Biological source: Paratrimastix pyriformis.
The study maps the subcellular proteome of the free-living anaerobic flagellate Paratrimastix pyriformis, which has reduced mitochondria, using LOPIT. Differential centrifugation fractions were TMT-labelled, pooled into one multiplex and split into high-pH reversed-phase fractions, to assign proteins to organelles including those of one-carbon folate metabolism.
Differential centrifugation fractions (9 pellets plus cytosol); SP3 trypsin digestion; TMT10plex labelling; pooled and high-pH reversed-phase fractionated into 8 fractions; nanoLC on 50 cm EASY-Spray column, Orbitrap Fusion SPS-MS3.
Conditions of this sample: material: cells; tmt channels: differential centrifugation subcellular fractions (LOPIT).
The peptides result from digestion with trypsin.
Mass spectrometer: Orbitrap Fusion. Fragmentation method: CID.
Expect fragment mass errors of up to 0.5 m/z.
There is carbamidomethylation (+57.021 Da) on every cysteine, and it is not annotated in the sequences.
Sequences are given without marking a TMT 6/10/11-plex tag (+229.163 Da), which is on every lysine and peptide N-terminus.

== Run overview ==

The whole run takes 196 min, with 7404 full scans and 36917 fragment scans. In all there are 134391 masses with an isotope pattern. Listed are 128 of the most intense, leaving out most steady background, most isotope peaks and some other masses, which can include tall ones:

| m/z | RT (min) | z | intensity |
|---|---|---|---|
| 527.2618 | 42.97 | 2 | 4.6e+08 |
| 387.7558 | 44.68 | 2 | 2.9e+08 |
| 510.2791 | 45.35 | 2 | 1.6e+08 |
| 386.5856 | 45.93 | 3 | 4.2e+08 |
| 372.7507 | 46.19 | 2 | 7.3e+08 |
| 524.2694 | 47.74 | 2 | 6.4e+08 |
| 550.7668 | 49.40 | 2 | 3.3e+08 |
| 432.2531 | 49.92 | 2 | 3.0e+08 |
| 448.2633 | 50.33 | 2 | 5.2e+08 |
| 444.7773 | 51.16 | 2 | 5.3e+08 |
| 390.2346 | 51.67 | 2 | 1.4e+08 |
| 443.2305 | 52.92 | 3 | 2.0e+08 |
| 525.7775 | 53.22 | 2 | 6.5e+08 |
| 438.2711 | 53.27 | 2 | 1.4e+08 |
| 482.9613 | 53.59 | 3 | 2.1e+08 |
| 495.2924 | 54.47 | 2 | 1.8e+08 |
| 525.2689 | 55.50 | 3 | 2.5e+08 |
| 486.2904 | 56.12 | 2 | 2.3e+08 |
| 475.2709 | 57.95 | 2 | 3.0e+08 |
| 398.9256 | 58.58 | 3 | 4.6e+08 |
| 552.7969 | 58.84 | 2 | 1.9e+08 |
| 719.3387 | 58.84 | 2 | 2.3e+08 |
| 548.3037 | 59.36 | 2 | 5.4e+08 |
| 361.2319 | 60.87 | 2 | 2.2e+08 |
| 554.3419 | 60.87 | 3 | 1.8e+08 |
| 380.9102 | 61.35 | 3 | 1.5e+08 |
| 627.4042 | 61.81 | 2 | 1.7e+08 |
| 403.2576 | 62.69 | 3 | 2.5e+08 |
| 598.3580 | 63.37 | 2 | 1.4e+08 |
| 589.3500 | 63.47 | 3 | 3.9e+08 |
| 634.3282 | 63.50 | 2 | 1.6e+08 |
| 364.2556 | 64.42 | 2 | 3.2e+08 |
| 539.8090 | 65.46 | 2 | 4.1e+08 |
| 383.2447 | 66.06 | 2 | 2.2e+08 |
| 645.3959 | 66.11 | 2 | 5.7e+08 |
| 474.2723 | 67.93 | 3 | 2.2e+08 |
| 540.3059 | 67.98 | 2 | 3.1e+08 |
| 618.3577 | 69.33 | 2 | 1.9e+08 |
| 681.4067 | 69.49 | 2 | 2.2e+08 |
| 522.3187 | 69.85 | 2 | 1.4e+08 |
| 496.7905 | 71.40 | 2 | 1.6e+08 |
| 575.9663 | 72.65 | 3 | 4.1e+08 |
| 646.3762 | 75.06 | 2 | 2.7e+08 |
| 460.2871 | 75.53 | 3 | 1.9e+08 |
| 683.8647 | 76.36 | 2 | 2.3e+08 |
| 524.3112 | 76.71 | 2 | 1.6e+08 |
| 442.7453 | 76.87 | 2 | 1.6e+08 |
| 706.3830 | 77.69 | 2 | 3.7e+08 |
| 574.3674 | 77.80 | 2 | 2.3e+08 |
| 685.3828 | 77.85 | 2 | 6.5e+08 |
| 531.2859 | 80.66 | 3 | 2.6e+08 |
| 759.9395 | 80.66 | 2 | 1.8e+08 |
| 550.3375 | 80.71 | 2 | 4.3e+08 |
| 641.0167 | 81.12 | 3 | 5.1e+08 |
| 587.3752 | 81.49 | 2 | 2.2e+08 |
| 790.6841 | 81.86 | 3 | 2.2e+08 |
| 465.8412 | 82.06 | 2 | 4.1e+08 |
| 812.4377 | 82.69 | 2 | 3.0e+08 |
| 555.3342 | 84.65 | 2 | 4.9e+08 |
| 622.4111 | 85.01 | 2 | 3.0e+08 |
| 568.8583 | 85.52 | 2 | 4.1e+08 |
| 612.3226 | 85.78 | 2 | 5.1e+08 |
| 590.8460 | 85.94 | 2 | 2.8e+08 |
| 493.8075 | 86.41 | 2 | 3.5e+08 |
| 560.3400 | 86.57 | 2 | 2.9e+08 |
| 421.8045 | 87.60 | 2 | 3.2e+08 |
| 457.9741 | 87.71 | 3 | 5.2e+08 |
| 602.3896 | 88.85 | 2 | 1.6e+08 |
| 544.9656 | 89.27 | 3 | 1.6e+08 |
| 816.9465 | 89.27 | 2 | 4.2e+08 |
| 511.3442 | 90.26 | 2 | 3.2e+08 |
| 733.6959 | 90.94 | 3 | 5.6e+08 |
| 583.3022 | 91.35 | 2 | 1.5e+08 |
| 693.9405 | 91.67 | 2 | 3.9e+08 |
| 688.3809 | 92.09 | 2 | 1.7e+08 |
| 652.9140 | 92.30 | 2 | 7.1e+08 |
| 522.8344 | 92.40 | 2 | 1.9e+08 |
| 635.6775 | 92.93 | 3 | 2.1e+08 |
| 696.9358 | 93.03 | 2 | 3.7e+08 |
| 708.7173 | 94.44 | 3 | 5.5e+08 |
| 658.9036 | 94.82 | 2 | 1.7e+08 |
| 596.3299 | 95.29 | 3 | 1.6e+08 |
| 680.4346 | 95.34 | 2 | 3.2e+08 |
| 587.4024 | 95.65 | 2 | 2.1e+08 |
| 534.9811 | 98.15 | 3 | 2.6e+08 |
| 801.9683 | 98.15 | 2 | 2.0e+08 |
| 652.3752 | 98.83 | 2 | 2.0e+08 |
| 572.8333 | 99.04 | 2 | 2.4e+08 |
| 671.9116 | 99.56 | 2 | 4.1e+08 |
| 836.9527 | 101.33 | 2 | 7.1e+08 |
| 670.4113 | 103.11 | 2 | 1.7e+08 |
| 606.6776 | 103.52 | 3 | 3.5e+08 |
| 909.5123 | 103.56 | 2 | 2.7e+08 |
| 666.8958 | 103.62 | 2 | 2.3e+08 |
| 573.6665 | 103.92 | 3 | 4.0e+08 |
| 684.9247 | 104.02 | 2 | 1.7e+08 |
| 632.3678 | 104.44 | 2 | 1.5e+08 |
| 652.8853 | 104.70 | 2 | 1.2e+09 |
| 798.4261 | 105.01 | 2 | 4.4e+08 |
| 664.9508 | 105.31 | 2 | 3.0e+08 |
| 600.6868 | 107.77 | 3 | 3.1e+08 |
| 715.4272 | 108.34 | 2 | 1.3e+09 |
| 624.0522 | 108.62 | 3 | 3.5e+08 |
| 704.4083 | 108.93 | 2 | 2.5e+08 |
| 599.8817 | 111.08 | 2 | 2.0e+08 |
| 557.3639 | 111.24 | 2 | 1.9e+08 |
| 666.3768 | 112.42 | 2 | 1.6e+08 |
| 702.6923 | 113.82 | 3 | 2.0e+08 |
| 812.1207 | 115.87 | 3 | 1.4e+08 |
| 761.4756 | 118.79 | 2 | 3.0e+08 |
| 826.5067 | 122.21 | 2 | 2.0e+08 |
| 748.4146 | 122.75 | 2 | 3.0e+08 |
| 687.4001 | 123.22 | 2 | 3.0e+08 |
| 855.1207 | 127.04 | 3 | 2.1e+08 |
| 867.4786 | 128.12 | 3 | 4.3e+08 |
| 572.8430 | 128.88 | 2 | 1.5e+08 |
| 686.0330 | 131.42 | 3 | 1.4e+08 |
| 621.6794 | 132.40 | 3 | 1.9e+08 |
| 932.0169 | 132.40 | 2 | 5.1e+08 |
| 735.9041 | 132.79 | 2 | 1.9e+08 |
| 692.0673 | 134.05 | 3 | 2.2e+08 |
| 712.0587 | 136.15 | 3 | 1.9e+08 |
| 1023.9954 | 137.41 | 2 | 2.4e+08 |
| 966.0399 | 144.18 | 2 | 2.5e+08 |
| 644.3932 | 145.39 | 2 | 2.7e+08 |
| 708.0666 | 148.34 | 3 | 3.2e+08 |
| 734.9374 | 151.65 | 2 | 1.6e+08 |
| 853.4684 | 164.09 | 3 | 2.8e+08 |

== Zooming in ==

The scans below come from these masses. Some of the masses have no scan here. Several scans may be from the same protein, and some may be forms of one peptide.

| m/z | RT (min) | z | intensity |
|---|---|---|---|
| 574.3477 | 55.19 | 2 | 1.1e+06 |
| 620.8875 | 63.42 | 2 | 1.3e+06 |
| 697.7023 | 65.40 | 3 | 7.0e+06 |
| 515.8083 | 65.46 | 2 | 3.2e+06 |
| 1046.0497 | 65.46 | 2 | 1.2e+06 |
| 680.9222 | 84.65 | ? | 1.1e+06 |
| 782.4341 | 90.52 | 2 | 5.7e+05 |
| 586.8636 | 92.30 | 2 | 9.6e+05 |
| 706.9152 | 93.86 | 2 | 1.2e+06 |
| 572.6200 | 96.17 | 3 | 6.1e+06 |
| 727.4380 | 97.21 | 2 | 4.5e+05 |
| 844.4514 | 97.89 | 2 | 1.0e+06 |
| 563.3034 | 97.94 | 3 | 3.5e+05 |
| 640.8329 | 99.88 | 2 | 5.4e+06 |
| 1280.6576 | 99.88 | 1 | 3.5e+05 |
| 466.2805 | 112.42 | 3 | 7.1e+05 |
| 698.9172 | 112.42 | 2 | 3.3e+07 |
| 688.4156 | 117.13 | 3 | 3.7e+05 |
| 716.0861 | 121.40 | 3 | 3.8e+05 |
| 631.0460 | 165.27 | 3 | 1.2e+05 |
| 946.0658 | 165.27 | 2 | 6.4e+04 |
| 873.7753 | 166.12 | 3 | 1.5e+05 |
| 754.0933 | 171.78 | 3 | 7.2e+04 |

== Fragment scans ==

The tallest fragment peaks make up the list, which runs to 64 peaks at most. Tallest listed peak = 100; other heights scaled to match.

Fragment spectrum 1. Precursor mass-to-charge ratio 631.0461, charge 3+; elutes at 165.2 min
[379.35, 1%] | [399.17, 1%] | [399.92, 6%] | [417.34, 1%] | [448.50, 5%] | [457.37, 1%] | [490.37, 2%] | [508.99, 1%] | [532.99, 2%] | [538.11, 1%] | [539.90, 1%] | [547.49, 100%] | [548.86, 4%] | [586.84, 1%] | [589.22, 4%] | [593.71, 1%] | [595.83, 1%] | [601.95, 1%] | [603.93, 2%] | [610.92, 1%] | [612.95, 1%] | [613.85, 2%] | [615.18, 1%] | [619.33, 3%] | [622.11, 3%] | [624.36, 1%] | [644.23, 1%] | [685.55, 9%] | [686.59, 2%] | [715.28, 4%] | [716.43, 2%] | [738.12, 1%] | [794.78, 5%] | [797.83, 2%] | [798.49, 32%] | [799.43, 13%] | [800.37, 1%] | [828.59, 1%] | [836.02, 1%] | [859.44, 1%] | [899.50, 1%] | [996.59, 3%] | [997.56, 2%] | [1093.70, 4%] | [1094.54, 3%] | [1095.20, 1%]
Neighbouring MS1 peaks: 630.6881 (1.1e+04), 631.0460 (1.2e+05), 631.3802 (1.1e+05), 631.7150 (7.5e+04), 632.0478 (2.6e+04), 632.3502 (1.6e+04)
Match: LNVEIPPALANLLER, secure, 99%
From: Ubiquitin carboxyl-terminal hydrolase 44 (PAPYR_4999, A0ABQ8UIZ4)
Peak identities: 715.28 [y6]; 996.59 [y9]; 1093.70 [y10]; 547.49 [y10²⁺]; 603.93 [y11²⁺]; 685.55 [b4]; 798.49 [b5]; 589.22 [b9²⁺]; 794.78 [b13²⁺]; 686.59 [b4 M+1]; 716.43 [y6 M+1]; 799.43 [b5 M+1]; 997.56 [y9 M+1]; 1094.54 [y10 M+1]

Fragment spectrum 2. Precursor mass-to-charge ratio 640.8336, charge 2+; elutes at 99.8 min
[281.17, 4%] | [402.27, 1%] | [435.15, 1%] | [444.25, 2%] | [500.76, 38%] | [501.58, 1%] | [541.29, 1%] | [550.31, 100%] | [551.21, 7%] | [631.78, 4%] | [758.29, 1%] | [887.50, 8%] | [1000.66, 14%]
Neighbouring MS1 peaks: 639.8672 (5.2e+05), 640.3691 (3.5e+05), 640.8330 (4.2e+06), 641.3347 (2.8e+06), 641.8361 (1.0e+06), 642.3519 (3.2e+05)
Match: ATPDGSEIVY, probable, 90%
From: CDT1 Geminin-binding domain-containing protein (PAPYR_1409, A0ABQ8USV4)
Peak identities: 281.17 [y2]; 402.27 [b2]; 887.50 [b7]; 1000.66 [b8]; 631.78 [prec-H2O²⁺]

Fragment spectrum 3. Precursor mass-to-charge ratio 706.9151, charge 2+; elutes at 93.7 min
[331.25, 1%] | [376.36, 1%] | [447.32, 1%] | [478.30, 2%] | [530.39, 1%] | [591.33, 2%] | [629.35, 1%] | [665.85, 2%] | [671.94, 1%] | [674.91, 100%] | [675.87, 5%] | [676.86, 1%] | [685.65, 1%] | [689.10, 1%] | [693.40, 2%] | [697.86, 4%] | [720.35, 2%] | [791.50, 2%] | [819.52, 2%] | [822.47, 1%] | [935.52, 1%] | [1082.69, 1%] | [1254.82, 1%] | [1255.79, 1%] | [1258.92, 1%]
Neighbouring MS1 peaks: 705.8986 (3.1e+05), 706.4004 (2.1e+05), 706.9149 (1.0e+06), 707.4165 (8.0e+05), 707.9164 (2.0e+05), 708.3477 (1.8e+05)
Match: TFIEVM(+15.99)AK, probable, 90%
From: CDT1 Geminin-binding domain-containing protein (PAPYR_1409, A0ABQ8USV4)
Peak identities: 447.32 [y2]; 331.25 [b1]; 478.30 [b2]; 720.35 [b4]; 819.52 [b5]; 697.86 [prec-H2O²⁺]

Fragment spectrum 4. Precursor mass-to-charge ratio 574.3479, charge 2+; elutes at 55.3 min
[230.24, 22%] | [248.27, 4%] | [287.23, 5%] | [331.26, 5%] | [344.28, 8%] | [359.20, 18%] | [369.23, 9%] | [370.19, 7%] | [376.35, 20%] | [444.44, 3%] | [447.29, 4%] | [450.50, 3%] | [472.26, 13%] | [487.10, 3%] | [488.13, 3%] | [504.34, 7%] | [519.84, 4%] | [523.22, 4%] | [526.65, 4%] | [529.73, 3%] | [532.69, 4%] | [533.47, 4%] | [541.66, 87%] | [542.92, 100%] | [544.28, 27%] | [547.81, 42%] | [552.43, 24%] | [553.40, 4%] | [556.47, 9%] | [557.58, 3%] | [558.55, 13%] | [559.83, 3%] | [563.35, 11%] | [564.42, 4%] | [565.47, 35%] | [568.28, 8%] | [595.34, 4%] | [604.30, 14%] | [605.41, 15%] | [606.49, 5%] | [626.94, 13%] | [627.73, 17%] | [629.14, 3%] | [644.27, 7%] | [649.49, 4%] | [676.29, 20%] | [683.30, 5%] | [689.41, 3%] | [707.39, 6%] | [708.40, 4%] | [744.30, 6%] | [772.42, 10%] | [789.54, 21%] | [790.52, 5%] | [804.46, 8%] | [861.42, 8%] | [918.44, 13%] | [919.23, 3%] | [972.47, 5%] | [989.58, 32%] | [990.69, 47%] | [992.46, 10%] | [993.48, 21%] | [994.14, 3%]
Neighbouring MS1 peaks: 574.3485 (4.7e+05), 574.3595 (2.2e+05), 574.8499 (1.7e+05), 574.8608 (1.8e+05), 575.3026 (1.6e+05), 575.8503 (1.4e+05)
Match: GGPYPAK, secure, 99%
From: PUB domain-containing protein (PAPYR_6778, A0ABQ8UED5)
Peak identities: 376.35 [y1]; 447.29 [y2]; 544.28 [y3]; 707.39 [y4]; 804.46 [y5]; 861.42 [y6]; 287.23 [b1]; 344.28 [b2]; 604.30 [b4]; 772.42 [b6]; 359.20 [y1-NH3]; 689.41 [y4-H2O]; 683.30 [b5-H2O]; 565.47 [prec-H2O²⁺]

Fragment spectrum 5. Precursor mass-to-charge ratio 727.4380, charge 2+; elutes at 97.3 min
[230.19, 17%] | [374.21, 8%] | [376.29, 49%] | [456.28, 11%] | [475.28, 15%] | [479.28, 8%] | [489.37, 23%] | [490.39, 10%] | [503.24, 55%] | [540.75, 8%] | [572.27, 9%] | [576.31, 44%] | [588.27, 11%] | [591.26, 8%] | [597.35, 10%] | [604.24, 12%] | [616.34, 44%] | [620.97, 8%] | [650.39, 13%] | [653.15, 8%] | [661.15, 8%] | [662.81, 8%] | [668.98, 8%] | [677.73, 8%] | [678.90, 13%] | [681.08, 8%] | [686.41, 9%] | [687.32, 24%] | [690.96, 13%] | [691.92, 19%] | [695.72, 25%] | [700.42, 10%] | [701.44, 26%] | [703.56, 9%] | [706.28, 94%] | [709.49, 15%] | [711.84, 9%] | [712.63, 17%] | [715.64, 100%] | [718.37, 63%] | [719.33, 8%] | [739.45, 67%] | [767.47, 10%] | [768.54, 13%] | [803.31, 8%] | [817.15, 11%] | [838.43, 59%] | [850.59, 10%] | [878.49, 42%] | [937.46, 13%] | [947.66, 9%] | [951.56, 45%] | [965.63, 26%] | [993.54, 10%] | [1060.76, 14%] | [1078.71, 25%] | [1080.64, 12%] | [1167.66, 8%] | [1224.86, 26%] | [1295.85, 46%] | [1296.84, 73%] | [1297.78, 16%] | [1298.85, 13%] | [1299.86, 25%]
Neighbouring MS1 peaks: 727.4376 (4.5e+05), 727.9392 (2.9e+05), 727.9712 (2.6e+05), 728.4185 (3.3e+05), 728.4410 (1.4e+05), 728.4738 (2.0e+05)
Match: GSEIVYSLK, secure, 99%
From: CDT1 Geminin-binding domain-containing protein (PAPYR_1409, A0ABQ8USV4)
Peak identities: 376.29 [y1]; 489.37 [y2]; 576.31 [y3]; 739.45 [y4]; 838.43 [y5]; 951.56 [y6]; 1080.64 [y7]; 540.75 [y7²⁺]; 1167.66 [y8]; 374.21 [b2]; 503.24 [b3]; 616.34 [b4]; 878.49 [b6]; 965.63 [b7]; 1078.71 [b8]; 475.28 [a3]; 718.37 [prec-H2O²⁺]; 490.39 [y2 M+1]

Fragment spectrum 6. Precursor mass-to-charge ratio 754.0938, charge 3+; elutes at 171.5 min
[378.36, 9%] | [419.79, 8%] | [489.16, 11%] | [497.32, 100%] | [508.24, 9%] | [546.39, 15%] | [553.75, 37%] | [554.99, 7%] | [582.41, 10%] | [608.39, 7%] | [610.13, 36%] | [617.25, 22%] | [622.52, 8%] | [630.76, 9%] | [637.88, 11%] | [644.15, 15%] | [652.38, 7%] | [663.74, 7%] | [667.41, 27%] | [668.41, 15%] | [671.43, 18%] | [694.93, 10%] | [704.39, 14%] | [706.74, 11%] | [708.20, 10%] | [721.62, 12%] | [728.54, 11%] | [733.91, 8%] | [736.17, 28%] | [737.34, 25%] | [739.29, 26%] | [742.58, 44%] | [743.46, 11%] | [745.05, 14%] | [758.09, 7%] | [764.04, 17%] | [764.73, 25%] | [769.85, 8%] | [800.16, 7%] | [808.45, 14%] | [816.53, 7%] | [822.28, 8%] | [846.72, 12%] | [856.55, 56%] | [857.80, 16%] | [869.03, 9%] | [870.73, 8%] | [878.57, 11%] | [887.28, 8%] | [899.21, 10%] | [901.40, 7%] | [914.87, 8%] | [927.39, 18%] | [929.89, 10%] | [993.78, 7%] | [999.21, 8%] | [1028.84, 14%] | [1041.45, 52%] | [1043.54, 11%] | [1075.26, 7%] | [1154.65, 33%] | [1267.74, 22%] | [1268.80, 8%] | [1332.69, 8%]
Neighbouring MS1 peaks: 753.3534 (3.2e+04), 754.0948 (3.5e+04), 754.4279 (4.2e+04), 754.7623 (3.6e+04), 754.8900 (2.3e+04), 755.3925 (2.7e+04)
Match: TLLSIVHILNYFAGNAER, secure, 99%
From: PUB domain-containing protein (PAPYR_6778, A0ABQ8UED5)
Peak identities: 489.16 [y4]; 546.39 [y5]; 617.25 [y6]; 927.39 [y8]; 1041.45 [y9]; 1154.65 [y10]; 1267.74 [y11]; 856.55 [b6]; 993.78 [b7]; 497.32 [b7²⁺]; 553.75 [b8²⁺]; 610.13 [b9²⁺]; 667.41 [b10²⁺]; 1043.54 [b17²⁺]; 644.15 [y17³⁺ or b4]; 1268.80 [y11 M+1]

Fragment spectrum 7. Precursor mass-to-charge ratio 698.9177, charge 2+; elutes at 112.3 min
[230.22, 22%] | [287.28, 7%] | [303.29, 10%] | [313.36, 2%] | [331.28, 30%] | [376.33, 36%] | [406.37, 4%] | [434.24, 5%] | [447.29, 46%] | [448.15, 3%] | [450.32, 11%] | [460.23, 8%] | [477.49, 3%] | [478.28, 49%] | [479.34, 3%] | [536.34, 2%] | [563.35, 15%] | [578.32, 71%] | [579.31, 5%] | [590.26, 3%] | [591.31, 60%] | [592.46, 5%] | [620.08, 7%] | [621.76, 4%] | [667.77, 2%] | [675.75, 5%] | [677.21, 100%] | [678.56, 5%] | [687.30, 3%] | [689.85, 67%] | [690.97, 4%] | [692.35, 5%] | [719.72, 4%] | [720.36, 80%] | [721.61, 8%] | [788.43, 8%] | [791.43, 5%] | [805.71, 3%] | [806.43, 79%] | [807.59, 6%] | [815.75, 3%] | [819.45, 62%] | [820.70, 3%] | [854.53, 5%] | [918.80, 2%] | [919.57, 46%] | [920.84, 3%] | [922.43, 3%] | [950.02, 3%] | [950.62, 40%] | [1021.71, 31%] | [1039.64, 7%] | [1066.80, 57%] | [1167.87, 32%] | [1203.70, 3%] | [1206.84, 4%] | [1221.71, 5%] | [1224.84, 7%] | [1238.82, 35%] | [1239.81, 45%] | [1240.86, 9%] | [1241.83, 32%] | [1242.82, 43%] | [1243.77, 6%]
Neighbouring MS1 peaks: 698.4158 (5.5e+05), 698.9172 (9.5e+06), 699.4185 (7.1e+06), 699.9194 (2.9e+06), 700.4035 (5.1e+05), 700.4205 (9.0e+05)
Compared with scan 3, this peptide measures about 15.99 Da lighter. Shared peaks include that scan's b1, b2, b4, b5 and y2.
Match: TFIEVMAK, secure, 99%
From: CDT1 Geminin-binding domain-containing protein (PAPYR_1409, A0ABQ8USV4)
Peak identities: 376.33 [y1]; 447.29 [y2]; 578.32 [y3]; 677.21 [y4]; 806.43 [y5]; 919.57 [y6]; 1066.80 [y7]; 331.28 [b1]; 478.28 [b2]; 591.31 [b3]; 720.36 [b4]; 819.45 [b5]; 950.62 [b6]; 788.43 [y5-H2O]; 303.29 [a1]; 450.32 [a2]; 563.35 [a3]; 791.43 [a5]; 689.85 [prec-H2O²⁺]; 448.15 [y2 M+1]; 479.34 [b2 M+1]; 579.31 [y3 M+1]; 592.46 [b3 M+1]; 807.59 [y5 M+1]

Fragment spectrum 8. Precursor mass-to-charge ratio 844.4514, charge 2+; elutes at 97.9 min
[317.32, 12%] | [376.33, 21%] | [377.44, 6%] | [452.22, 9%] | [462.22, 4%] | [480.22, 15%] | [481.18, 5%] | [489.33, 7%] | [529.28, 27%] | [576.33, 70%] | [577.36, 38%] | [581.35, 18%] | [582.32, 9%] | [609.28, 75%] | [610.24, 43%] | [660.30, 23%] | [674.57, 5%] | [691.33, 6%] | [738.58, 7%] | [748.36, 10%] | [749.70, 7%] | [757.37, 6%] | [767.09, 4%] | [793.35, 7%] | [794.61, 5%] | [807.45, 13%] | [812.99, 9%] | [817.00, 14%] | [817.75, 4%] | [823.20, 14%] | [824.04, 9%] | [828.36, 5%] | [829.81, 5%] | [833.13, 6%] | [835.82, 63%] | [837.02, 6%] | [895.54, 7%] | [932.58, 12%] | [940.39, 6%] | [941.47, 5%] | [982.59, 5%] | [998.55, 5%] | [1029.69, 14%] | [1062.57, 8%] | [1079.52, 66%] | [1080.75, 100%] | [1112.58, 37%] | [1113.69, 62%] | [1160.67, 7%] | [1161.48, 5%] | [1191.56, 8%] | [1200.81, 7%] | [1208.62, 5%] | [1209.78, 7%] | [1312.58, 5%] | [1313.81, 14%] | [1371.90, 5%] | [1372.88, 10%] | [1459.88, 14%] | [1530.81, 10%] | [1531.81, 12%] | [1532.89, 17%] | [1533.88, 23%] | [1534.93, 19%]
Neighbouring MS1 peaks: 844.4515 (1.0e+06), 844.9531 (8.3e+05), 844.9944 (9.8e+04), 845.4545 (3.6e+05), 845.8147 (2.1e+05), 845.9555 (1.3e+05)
Match: SYEPSFGDSLK, secure, 99%
From: PUB domain-containing protein (PAPYR_6778, A0ABQ8UED5)
Peak identities: 376.33 [y1]; 489.33 [y2]; 576.33 [y3]; 691.33 [y4]; 748.36 [y5]; 895.54 [y6]; 982.59 [y7]; 1079.52 [y8]; 1208.62 [y9]; 317.32 [b1]; 480.22 [b2]; 609.28 [b3]; 793.35 [b5]; 940.39 [b6]; 1112.58 [b8]; 1312.58 [b10]; 1062.57 [y8-NH3]; 1191.56 [y9-NH3]; 462.22 [b2-H2O]; 452.22 [a2]; 581.35 [a3]; 835.82 [prec-H2O²⁺]; 377.44 [y1 M+1]; 481.18 [b2 M+1]

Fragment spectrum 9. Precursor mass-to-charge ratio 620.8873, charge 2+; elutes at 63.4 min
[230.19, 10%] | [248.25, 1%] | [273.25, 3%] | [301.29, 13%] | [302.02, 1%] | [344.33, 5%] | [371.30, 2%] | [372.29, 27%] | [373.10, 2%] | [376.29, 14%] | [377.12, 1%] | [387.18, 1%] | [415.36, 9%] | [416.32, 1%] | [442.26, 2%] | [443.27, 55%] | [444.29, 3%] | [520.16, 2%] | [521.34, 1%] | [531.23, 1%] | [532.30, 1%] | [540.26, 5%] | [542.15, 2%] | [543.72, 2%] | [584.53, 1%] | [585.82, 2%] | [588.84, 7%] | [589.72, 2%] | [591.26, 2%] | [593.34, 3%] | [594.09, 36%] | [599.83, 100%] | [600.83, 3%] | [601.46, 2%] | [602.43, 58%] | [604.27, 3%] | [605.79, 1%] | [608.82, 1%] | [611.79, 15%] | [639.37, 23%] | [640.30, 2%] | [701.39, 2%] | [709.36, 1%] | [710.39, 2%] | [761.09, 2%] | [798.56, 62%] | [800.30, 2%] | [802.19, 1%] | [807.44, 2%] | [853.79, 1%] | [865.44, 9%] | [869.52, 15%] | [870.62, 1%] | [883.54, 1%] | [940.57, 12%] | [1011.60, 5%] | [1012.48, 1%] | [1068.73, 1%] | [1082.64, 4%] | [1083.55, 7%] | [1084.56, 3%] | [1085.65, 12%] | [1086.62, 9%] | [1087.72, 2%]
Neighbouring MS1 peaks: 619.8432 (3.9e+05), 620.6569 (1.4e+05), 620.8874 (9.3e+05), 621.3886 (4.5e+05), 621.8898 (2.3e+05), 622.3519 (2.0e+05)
Match: AAAPVPEK, secure, 99%
From: Uncharacterized protein (PAPYR_2312, A0ABQ8UQ33)
Peak identities: 376.29 [y1]; 602.43 [y3]; 701.39 [y4]; 798.56 [y5]; 869.52 [y6]; 940.57 [y7]; 301.29 [b1]; 372.29 [b2]; 443.27 [b3]; 540.26 [b4]; 639.37 [b5]; 865.44 [b7]; 273.25 [a1]; 344.33 [a2]; 415.36 [a3]; 611.79 [prec-H2O²⁺]; 373.10 [b2 M+1]; 377.12 [y1 M+1]; 444.29 [b3 M+1]; 640.30 [b5 M+1]; 870.62 [y6 M+1]

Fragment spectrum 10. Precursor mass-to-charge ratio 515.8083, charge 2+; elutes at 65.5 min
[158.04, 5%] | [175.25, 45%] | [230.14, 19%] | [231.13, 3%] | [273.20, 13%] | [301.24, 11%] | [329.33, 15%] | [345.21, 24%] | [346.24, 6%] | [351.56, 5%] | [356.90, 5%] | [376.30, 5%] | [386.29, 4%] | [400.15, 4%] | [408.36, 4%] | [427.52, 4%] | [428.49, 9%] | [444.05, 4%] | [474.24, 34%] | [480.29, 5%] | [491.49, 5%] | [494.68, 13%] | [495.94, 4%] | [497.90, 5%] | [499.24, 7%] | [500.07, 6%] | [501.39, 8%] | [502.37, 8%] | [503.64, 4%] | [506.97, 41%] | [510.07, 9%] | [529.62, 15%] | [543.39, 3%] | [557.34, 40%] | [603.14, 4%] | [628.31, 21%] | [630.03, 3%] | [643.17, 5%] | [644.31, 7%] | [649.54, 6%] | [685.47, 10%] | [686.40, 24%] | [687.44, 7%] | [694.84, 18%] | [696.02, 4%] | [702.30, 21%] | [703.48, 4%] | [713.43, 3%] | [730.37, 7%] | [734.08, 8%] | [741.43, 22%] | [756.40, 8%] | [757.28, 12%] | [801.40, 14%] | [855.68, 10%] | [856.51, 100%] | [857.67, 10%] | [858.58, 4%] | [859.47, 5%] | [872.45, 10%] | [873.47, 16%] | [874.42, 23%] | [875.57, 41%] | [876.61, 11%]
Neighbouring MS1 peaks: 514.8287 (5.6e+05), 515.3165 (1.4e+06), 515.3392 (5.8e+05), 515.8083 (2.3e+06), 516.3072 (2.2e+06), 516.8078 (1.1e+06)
Match: VVEAIDR, probable, 90%
From: Translation initiation factor eIF2B subunit delta (PAPYR_4523, A0ABQ8UJR7)
Peak identities: 175.25 [y1]; 474.24 [y4]; 702.30 [y6]; 329.33 [b1]; 557.34 [b3]; 628.31 [b4]; 741.43 [b5]; 856.51 [b6]; 158.04 [y1-NH3]; 273.20 [y2-NH3]; 301.24 [a1]; 713.43 [a5]; 506.97 [prec-H2O²⁺]; 703.48 [y6 M+1]; 857.67 [b6 M+1]

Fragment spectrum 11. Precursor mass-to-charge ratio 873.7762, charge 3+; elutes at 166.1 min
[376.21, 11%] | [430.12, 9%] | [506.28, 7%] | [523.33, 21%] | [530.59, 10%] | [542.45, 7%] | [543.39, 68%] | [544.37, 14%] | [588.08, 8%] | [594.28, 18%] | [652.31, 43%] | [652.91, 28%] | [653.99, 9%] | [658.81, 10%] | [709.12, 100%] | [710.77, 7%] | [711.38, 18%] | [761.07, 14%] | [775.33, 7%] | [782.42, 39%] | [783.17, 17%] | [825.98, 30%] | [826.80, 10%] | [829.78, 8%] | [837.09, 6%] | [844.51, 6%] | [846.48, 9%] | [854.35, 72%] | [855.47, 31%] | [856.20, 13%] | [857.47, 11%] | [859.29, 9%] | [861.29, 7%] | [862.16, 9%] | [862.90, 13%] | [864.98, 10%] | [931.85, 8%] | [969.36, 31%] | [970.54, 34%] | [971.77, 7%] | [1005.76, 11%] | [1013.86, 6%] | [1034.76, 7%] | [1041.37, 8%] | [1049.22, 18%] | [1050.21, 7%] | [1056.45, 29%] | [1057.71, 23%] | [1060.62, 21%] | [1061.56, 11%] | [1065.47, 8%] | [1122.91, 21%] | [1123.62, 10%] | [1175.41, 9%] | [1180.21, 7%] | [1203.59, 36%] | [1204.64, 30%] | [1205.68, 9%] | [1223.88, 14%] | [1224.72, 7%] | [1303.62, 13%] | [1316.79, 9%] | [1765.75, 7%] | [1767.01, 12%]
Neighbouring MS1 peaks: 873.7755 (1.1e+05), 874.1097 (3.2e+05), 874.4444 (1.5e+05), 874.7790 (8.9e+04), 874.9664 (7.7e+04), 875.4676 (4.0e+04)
Match: TLVPAYWNEIFSDPYAFNSR, secure, 99%
From: Transmembrane protein 56 (PAPYR_2853, A0ABQ8UP87)
Peak identities: 376.21 [y3]; 523.33 [y4]; 594.28 [y5]; 854.35 [y7]; 969.36 [y8]; 1056.45 [y9]; 1203.59 [y10]; 658.81 [y11²⁺]; 543.39 [b3]; 711.38 [b5]; 1060.62 [b7]; 1303.62 [b9]; 652.31 [b9²⁺]; 709.12 [b10²⁺]; 782.42 [b11²⁺]; 825.98 [b12²⁺]; 1765.75 [b13]; 931.85 [b14²⁺]; 1049.22 [b16²⁺]; 1122.91 [b17²⁺]; 506.28 [y4-NH3]; 857.47 [b6-NH3]; 846.48 [a6]; 544.37 [b3 M+1]; 855.47 [y7 M+1]; 1061.56 [b7 M+1]; 1204.64 [y10 M+1]

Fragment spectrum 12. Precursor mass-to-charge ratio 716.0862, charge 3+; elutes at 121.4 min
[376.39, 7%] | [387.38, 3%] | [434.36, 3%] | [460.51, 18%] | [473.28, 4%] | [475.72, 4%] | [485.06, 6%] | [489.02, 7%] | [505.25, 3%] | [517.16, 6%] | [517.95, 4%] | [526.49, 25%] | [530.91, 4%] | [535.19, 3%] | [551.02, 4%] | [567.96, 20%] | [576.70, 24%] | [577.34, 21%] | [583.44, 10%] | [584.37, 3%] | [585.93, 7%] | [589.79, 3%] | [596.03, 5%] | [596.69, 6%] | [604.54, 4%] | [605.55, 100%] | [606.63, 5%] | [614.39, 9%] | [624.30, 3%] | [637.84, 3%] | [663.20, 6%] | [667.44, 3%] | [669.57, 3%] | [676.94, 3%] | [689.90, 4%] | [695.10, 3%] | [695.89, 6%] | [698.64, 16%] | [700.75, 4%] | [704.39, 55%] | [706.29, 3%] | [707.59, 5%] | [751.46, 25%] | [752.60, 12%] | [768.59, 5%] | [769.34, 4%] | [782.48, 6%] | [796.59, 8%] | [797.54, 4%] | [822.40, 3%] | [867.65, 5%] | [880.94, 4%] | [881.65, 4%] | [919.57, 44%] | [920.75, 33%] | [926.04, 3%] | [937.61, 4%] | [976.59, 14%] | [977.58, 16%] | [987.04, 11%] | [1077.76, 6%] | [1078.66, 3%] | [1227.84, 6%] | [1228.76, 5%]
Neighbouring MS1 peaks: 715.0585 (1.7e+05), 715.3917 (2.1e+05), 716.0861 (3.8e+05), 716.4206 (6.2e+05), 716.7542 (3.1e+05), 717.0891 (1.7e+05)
Match: PADLAVATTTGPAPAPVLVR, secure, 99%
From: Uncharacterized protein (PAPYR_2312, A0ABQ8UQ33)
Peak identities: 387.38 [y3]; 583.44 [y5]; 751.46 [y7]; 919.57 [y9]; 460.51 [y9²⁺]; 976.59 [y10]; 489.02 [y10²⁺]; 1077.76 [y11]; 796.59 [b6]; 867.65 [b7]; 585.93 [b10²⁺]; 1227.84 [b11]; 614.39 [b11²⁺]; 698.64 [b13²⁺]; 782.48 [b15²⁺]; 987.04 [b19²⁺]; 576.70 [b10-H2O²⁺]; 605.55 [b11-H2O²⁺]; 977.58 [b19-H2O²⁺]; 584.37 [y5 M+1]; 752.60 [y7 M+1]; 797.54 [b6 M+1]; 1078.66 [y11 M+1]; 1228.76 [b11 M+1]

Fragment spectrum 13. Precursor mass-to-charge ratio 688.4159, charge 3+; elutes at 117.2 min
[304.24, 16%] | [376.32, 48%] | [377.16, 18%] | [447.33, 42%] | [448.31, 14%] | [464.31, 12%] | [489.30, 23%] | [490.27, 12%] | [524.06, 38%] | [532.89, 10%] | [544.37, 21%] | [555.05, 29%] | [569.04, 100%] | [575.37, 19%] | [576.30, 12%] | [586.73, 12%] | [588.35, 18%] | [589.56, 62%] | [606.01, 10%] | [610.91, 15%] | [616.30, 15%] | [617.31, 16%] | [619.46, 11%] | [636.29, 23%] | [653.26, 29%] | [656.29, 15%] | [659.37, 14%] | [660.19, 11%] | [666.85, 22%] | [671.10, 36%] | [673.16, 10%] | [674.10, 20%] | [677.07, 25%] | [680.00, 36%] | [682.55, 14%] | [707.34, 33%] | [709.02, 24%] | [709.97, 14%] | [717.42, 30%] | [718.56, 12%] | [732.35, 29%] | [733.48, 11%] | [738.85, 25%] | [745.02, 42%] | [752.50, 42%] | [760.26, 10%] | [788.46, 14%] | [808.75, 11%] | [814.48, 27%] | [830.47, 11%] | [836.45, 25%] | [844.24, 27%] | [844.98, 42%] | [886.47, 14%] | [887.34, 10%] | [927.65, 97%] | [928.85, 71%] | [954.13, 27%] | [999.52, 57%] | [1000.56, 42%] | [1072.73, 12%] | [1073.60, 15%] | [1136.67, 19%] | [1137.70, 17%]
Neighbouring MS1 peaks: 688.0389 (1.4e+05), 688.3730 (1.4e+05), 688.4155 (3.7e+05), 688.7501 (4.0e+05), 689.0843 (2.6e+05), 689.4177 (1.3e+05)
Match: ELPYPGLHPIEVIK, secure, 99%
From: Ubiquitin carboxyl-terminal hydrolase 44 (PAPYR_4999, A0ABQ8UIZ4)
Peak identities: 376.32 [y1]; 489.30 [y2]; 588.35 [y3]; 717.42 [y4]; 830.47 [y5]; 927.65 [y6]; 464.31 [y6²⁺]; 532.89 [y7²⁺]; 589.56 [y8²⁺]; 666.85 [y10²⁺]; 732.35 [b4]; 886.47 [b6]; 999.52 [b7]; 1136.67 [b8]; 617.31 [b9²⁺]; 674.10 [b10²⁺]; 844.98 [b13²⁺]; 569.04 [b8²⁺ or y13³⁺]; 738.85 [b11²⁺ or y11-H2O²⁺]; 682.55 [prec-H2O³⁺]; 718.56 [y4 M+1]; 733.48 [b4 M+1]; 1000.56 [b7 M+1]; 1137.70 [b8 M+1]

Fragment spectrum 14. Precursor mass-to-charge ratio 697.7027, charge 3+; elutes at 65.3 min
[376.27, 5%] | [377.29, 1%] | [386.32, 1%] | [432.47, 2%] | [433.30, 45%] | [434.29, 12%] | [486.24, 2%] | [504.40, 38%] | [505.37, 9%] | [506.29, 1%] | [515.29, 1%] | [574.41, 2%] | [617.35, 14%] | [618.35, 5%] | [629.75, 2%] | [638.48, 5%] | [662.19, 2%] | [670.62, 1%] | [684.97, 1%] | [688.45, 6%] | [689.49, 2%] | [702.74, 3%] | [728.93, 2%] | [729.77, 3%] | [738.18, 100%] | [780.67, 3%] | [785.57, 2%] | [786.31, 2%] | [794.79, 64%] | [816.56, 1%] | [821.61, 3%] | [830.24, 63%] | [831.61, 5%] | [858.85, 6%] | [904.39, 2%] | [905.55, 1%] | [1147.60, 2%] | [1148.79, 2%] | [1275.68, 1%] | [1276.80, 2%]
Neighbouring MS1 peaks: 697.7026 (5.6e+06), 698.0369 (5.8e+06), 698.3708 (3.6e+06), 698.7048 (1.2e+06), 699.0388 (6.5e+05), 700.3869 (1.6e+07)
Match: GVEM(+15.99)NQDQQQAIAGK, secure, 99%
From: PUB domain-containing protein (PAPYR_6778, A0ABQ8UED5)
Peak identities: 376.27 [y1]; 433.30 [y2]; 504.40 [y3]; 617.35 [y4]; 688.45 [y5]; 515.29 [b3]; 904.39 [b6]; 1147.60 [b8]; 1275.68 [b9]; 638.48 [b9²⁺]; 738.18 [b11²⁺]; 794.79 [b12²⁺]; 830.24 [b13²⁺]; 728.93 [b11-H2O²⁺]; 785.57 [b12-H2O²⁺]; 377.29 [y1 M+1]; 434.29 [y2 M+1]; 505.37 [y3 M+1]; 618.35 [y4 M+1]; 689.49 [y5 M+1]; 905.55 [b6 M+1]; 1148.79 [b8 M+1]

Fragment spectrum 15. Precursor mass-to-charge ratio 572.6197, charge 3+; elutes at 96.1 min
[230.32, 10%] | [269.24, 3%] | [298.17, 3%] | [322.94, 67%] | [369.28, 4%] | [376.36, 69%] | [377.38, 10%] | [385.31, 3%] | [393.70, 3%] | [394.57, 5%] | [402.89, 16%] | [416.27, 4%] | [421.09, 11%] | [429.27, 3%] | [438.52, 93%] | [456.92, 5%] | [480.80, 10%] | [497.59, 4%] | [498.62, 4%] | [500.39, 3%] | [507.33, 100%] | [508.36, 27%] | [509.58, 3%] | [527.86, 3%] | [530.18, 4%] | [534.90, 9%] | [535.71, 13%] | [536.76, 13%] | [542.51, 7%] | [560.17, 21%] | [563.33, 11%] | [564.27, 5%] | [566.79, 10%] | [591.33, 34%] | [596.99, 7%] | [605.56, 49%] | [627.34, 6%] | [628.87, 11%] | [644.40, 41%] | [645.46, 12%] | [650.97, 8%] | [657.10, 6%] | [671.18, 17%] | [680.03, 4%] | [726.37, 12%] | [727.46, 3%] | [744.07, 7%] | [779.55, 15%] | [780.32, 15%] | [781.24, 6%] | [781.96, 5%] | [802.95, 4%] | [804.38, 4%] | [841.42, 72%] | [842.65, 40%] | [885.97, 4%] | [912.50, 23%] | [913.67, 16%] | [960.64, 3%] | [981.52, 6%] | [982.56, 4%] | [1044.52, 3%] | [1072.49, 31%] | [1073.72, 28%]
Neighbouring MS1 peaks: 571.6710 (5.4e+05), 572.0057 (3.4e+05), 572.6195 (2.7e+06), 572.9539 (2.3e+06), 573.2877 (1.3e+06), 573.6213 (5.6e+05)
Match: WFYDACHMK, secure, 99%
From: Transmembrane protein 56 (PAPYR_2853, A0ABQ8UP87)
Peak identities: 376.36 [y1]; 507.33 [y2]; 644.40 [y3]; 322.94 [y3²⁺]; 804.38 [y4]; 402.89 [y4²⁺]; 438.52 [y5²⁺]; 650.97 [y8²⁺]; 416.27 [b1]; 563.33 [b2]; 726.37 [b3]; 841.42 [b4]; 421.09 [b4²⁺]; 912.50 [b5]; 456.92 [b5²⁺]; 1072.49 [b6]; 536.76 [b6²⁺]; 605.56 [b7²⁺]; 671.18 [b8²⁺]; 627.34 [y3-NH3]; 527.86 [b6-H2O²⁺]; 566.79 [prec-H2O³⁺]; 377.38 [y1 M+1]; 508.36 [y2 M+1]; 564.27 [b2 M+1]; 645.46 [y3 M+1]; 727.46 [b3 M+1]; 913.67 [b5 M+1]

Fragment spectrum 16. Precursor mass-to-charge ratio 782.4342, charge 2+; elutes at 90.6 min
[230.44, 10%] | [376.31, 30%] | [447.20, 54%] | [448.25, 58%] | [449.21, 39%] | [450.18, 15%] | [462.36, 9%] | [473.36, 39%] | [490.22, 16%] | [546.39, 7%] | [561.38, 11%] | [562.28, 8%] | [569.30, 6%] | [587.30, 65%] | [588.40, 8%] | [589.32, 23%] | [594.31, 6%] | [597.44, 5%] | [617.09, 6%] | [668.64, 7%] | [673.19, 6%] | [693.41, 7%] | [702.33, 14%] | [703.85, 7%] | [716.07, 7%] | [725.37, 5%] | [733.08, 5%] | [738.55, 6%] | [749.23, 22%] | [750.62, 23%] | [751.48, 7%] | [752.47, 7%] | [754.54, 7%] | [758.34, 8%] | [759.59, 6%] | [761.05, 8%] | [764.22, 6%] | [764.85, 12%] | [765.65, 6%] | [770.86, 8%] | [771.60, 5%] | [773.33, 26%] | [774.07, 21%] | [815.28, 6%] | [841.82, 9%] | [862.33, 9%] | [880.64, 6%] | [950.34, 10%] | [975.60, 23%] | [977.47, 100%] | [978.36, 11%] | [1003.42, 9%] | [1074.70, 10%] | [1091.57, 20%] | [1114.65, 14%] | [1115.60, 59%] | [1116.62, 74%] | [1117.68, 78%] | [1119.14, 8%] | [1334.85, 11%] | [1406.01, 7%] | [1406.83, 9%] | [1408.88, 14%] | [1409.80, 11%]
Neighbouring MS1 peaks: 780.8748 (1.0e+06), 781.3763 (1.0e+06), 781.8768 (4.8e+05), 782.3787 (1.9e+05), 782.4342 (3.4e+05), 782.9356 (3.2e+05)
Match: PYVCLDNPK, secure, 99%
From: Uncharacterized protein (PAPYR_2312, A0ABQ8UQ33)
Peak identities: 376.31 [y1]; 473.36 [y2]; 587.30 [y3]; 702.33 [y4]; 815.28 [y5]; 975.60 [y6]; 1074.70 [y7]; 490.22 [b2]; 589.32 [b3]; 749.23 [b4]; 862.33 [b5]; 977.47 [b6]; 1091.57 [b7]; 569.30 [y3-H2O]; 462.36 [a2]; 561.38 [a3]; 773.33 [prec-H2O²⁺]; 588.40 [y3 M+1]; 978.36 [b6 M+1]

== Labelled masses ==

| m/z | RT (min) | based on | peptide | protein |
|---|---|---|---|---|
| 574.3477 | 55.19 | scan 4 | GGPYPAK | PUB domain-containing protein (A0ABQ8UED5) |
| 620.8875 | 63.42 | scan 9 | AAAPVPEK | Uncharacterized protein (A0ABQ8UQ33) |
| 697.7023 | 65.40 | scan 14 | GVEM(+15.99)NQDQQQAIAGK | PUB domain-containing protein (A0ABQ8UED5) |
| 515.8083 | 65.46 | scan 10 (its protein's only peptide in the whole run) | VVEAIDR | Translation initiation factor eIF2B subunit delta (A0ABQ8UJR7) (rests on one peptide) |
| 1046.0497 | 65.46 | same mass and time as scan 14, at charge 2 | GVEM(+15.99)NQDQQQAIAGK | PUB domain-containing protein (A0ABQ8UED5) |
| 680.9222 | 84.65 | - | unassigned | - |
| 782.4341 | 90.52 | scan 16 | PYVCLDNPK | Uncharacterized protein (A0ABQ8UQ33) |
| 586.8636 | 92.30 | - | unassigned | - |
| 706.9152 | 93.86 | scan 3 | TFIEVM(+15.99)AK | CDT1 Geminin-binding domain-containing protein (A0ABQ8USV4) |
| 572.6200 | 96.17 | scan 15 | WFYDACHMK | Transmembrane protein 56 (A0ABQ8UP87) |
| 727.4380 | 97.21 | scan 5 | GSEIVYSLK | CDT1 Geminin-binding domain-containing protein (A0ABQ8USV4) |
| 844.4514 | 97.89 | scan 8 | SYEPSFGDSLK | PUB domain-containing protein (A0ABQ8UED5) |
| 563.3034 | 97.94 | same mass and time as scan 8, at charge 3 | SYEPSFGDSLK | PUB domain-containing protein (A0ABQ8UED5) |
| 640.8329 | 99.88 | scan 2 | ATPDGSEIVY | CDT1 Geminin-binding domain-containing protein (A0ABQ8USV4) |
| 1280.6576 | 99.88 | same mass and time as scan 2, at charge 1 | ATPDGSEIVY | CDT1 Geminin-binding domain-containing protein (A0ABQ8USV4) |
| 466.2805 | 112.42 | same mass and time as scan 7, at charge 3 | TFIEVMAK | CDT1 Geminin-binding domain-containing protein (A0ABQ8USV4) |
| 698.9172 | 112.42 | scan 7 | TFIEVMAK | CDT1 Geminin-binding domain-containing protein (A0ABQ8USV4) |
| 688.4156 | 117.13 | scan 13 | ELPYPGLHPIEVIK | Ubiquitin carboxyl-terminal hydrolase 44 (A0ABQ8UIZ4) |
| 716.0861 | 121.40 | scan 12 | PADLAVATTTGPAPAPVLVR | Uncharacterized protein (A0ABQ8UQ33) |
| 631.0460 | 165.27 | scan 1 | LNVEIPPALANLLER | Ubiquitin carboxyl-terminal hydrolase 44 (A0ABQ8UIZ4) |
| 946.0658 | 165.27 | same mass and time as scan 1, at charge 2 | LNVEIPPALANLLER | Ubiquitin carboxyl-terminal hydrolase 44 (A0ABQ8UIZ4) |
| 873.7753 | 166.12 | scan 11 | TLVPAYWNEIFSDPYAFNSR | Transmembrane protein 56 (A0ABQ8UP87) |
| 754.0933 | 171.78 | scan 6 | TLLSIVHILNYFAGNAER | PUB domain-containing protein (A0ABQ8UED5) |

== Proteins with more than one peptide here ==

- Scans 1 and 13: 2 peptides of Ubiquitin carboxyl-terminal hydrolase 44 (PAPYR_4999, A0ABQ8UIZ4). These scans cover residues 89-102 and 113-127 of its 1329 residues.
- Scans 2, 3, 5 and 7: 3 peptides of CDT1 Geminin-binding domain-containing protein (PAPYR_1409, A0ABQ8USV4). These scans cover residues 42-49 and 109-121 of its 128 residues.
- Scans 4, 6, 8 and 14: 4 peptides of PUB domain-containing protein (PAPYR_6778, A0ABQ8UED5). These scans cover residues 44-58, 98-115, 148-158 and 288-294 of its 296 residues.
- Scans 9, 12 and 16: 3 peptides of Uncharacterized protein (PAPYR_2312, A0ABQ8UQ33). These scans cover residues 106-114, 118-137 and 243-250 of its 826 residues.
- Scans 11 and 15: 2 peptides of Transmembrane protein 56 (PAPYR_2853, A0ABQ8UP87). These scans cover residues 74-93 and 167-175 of its 261 residues.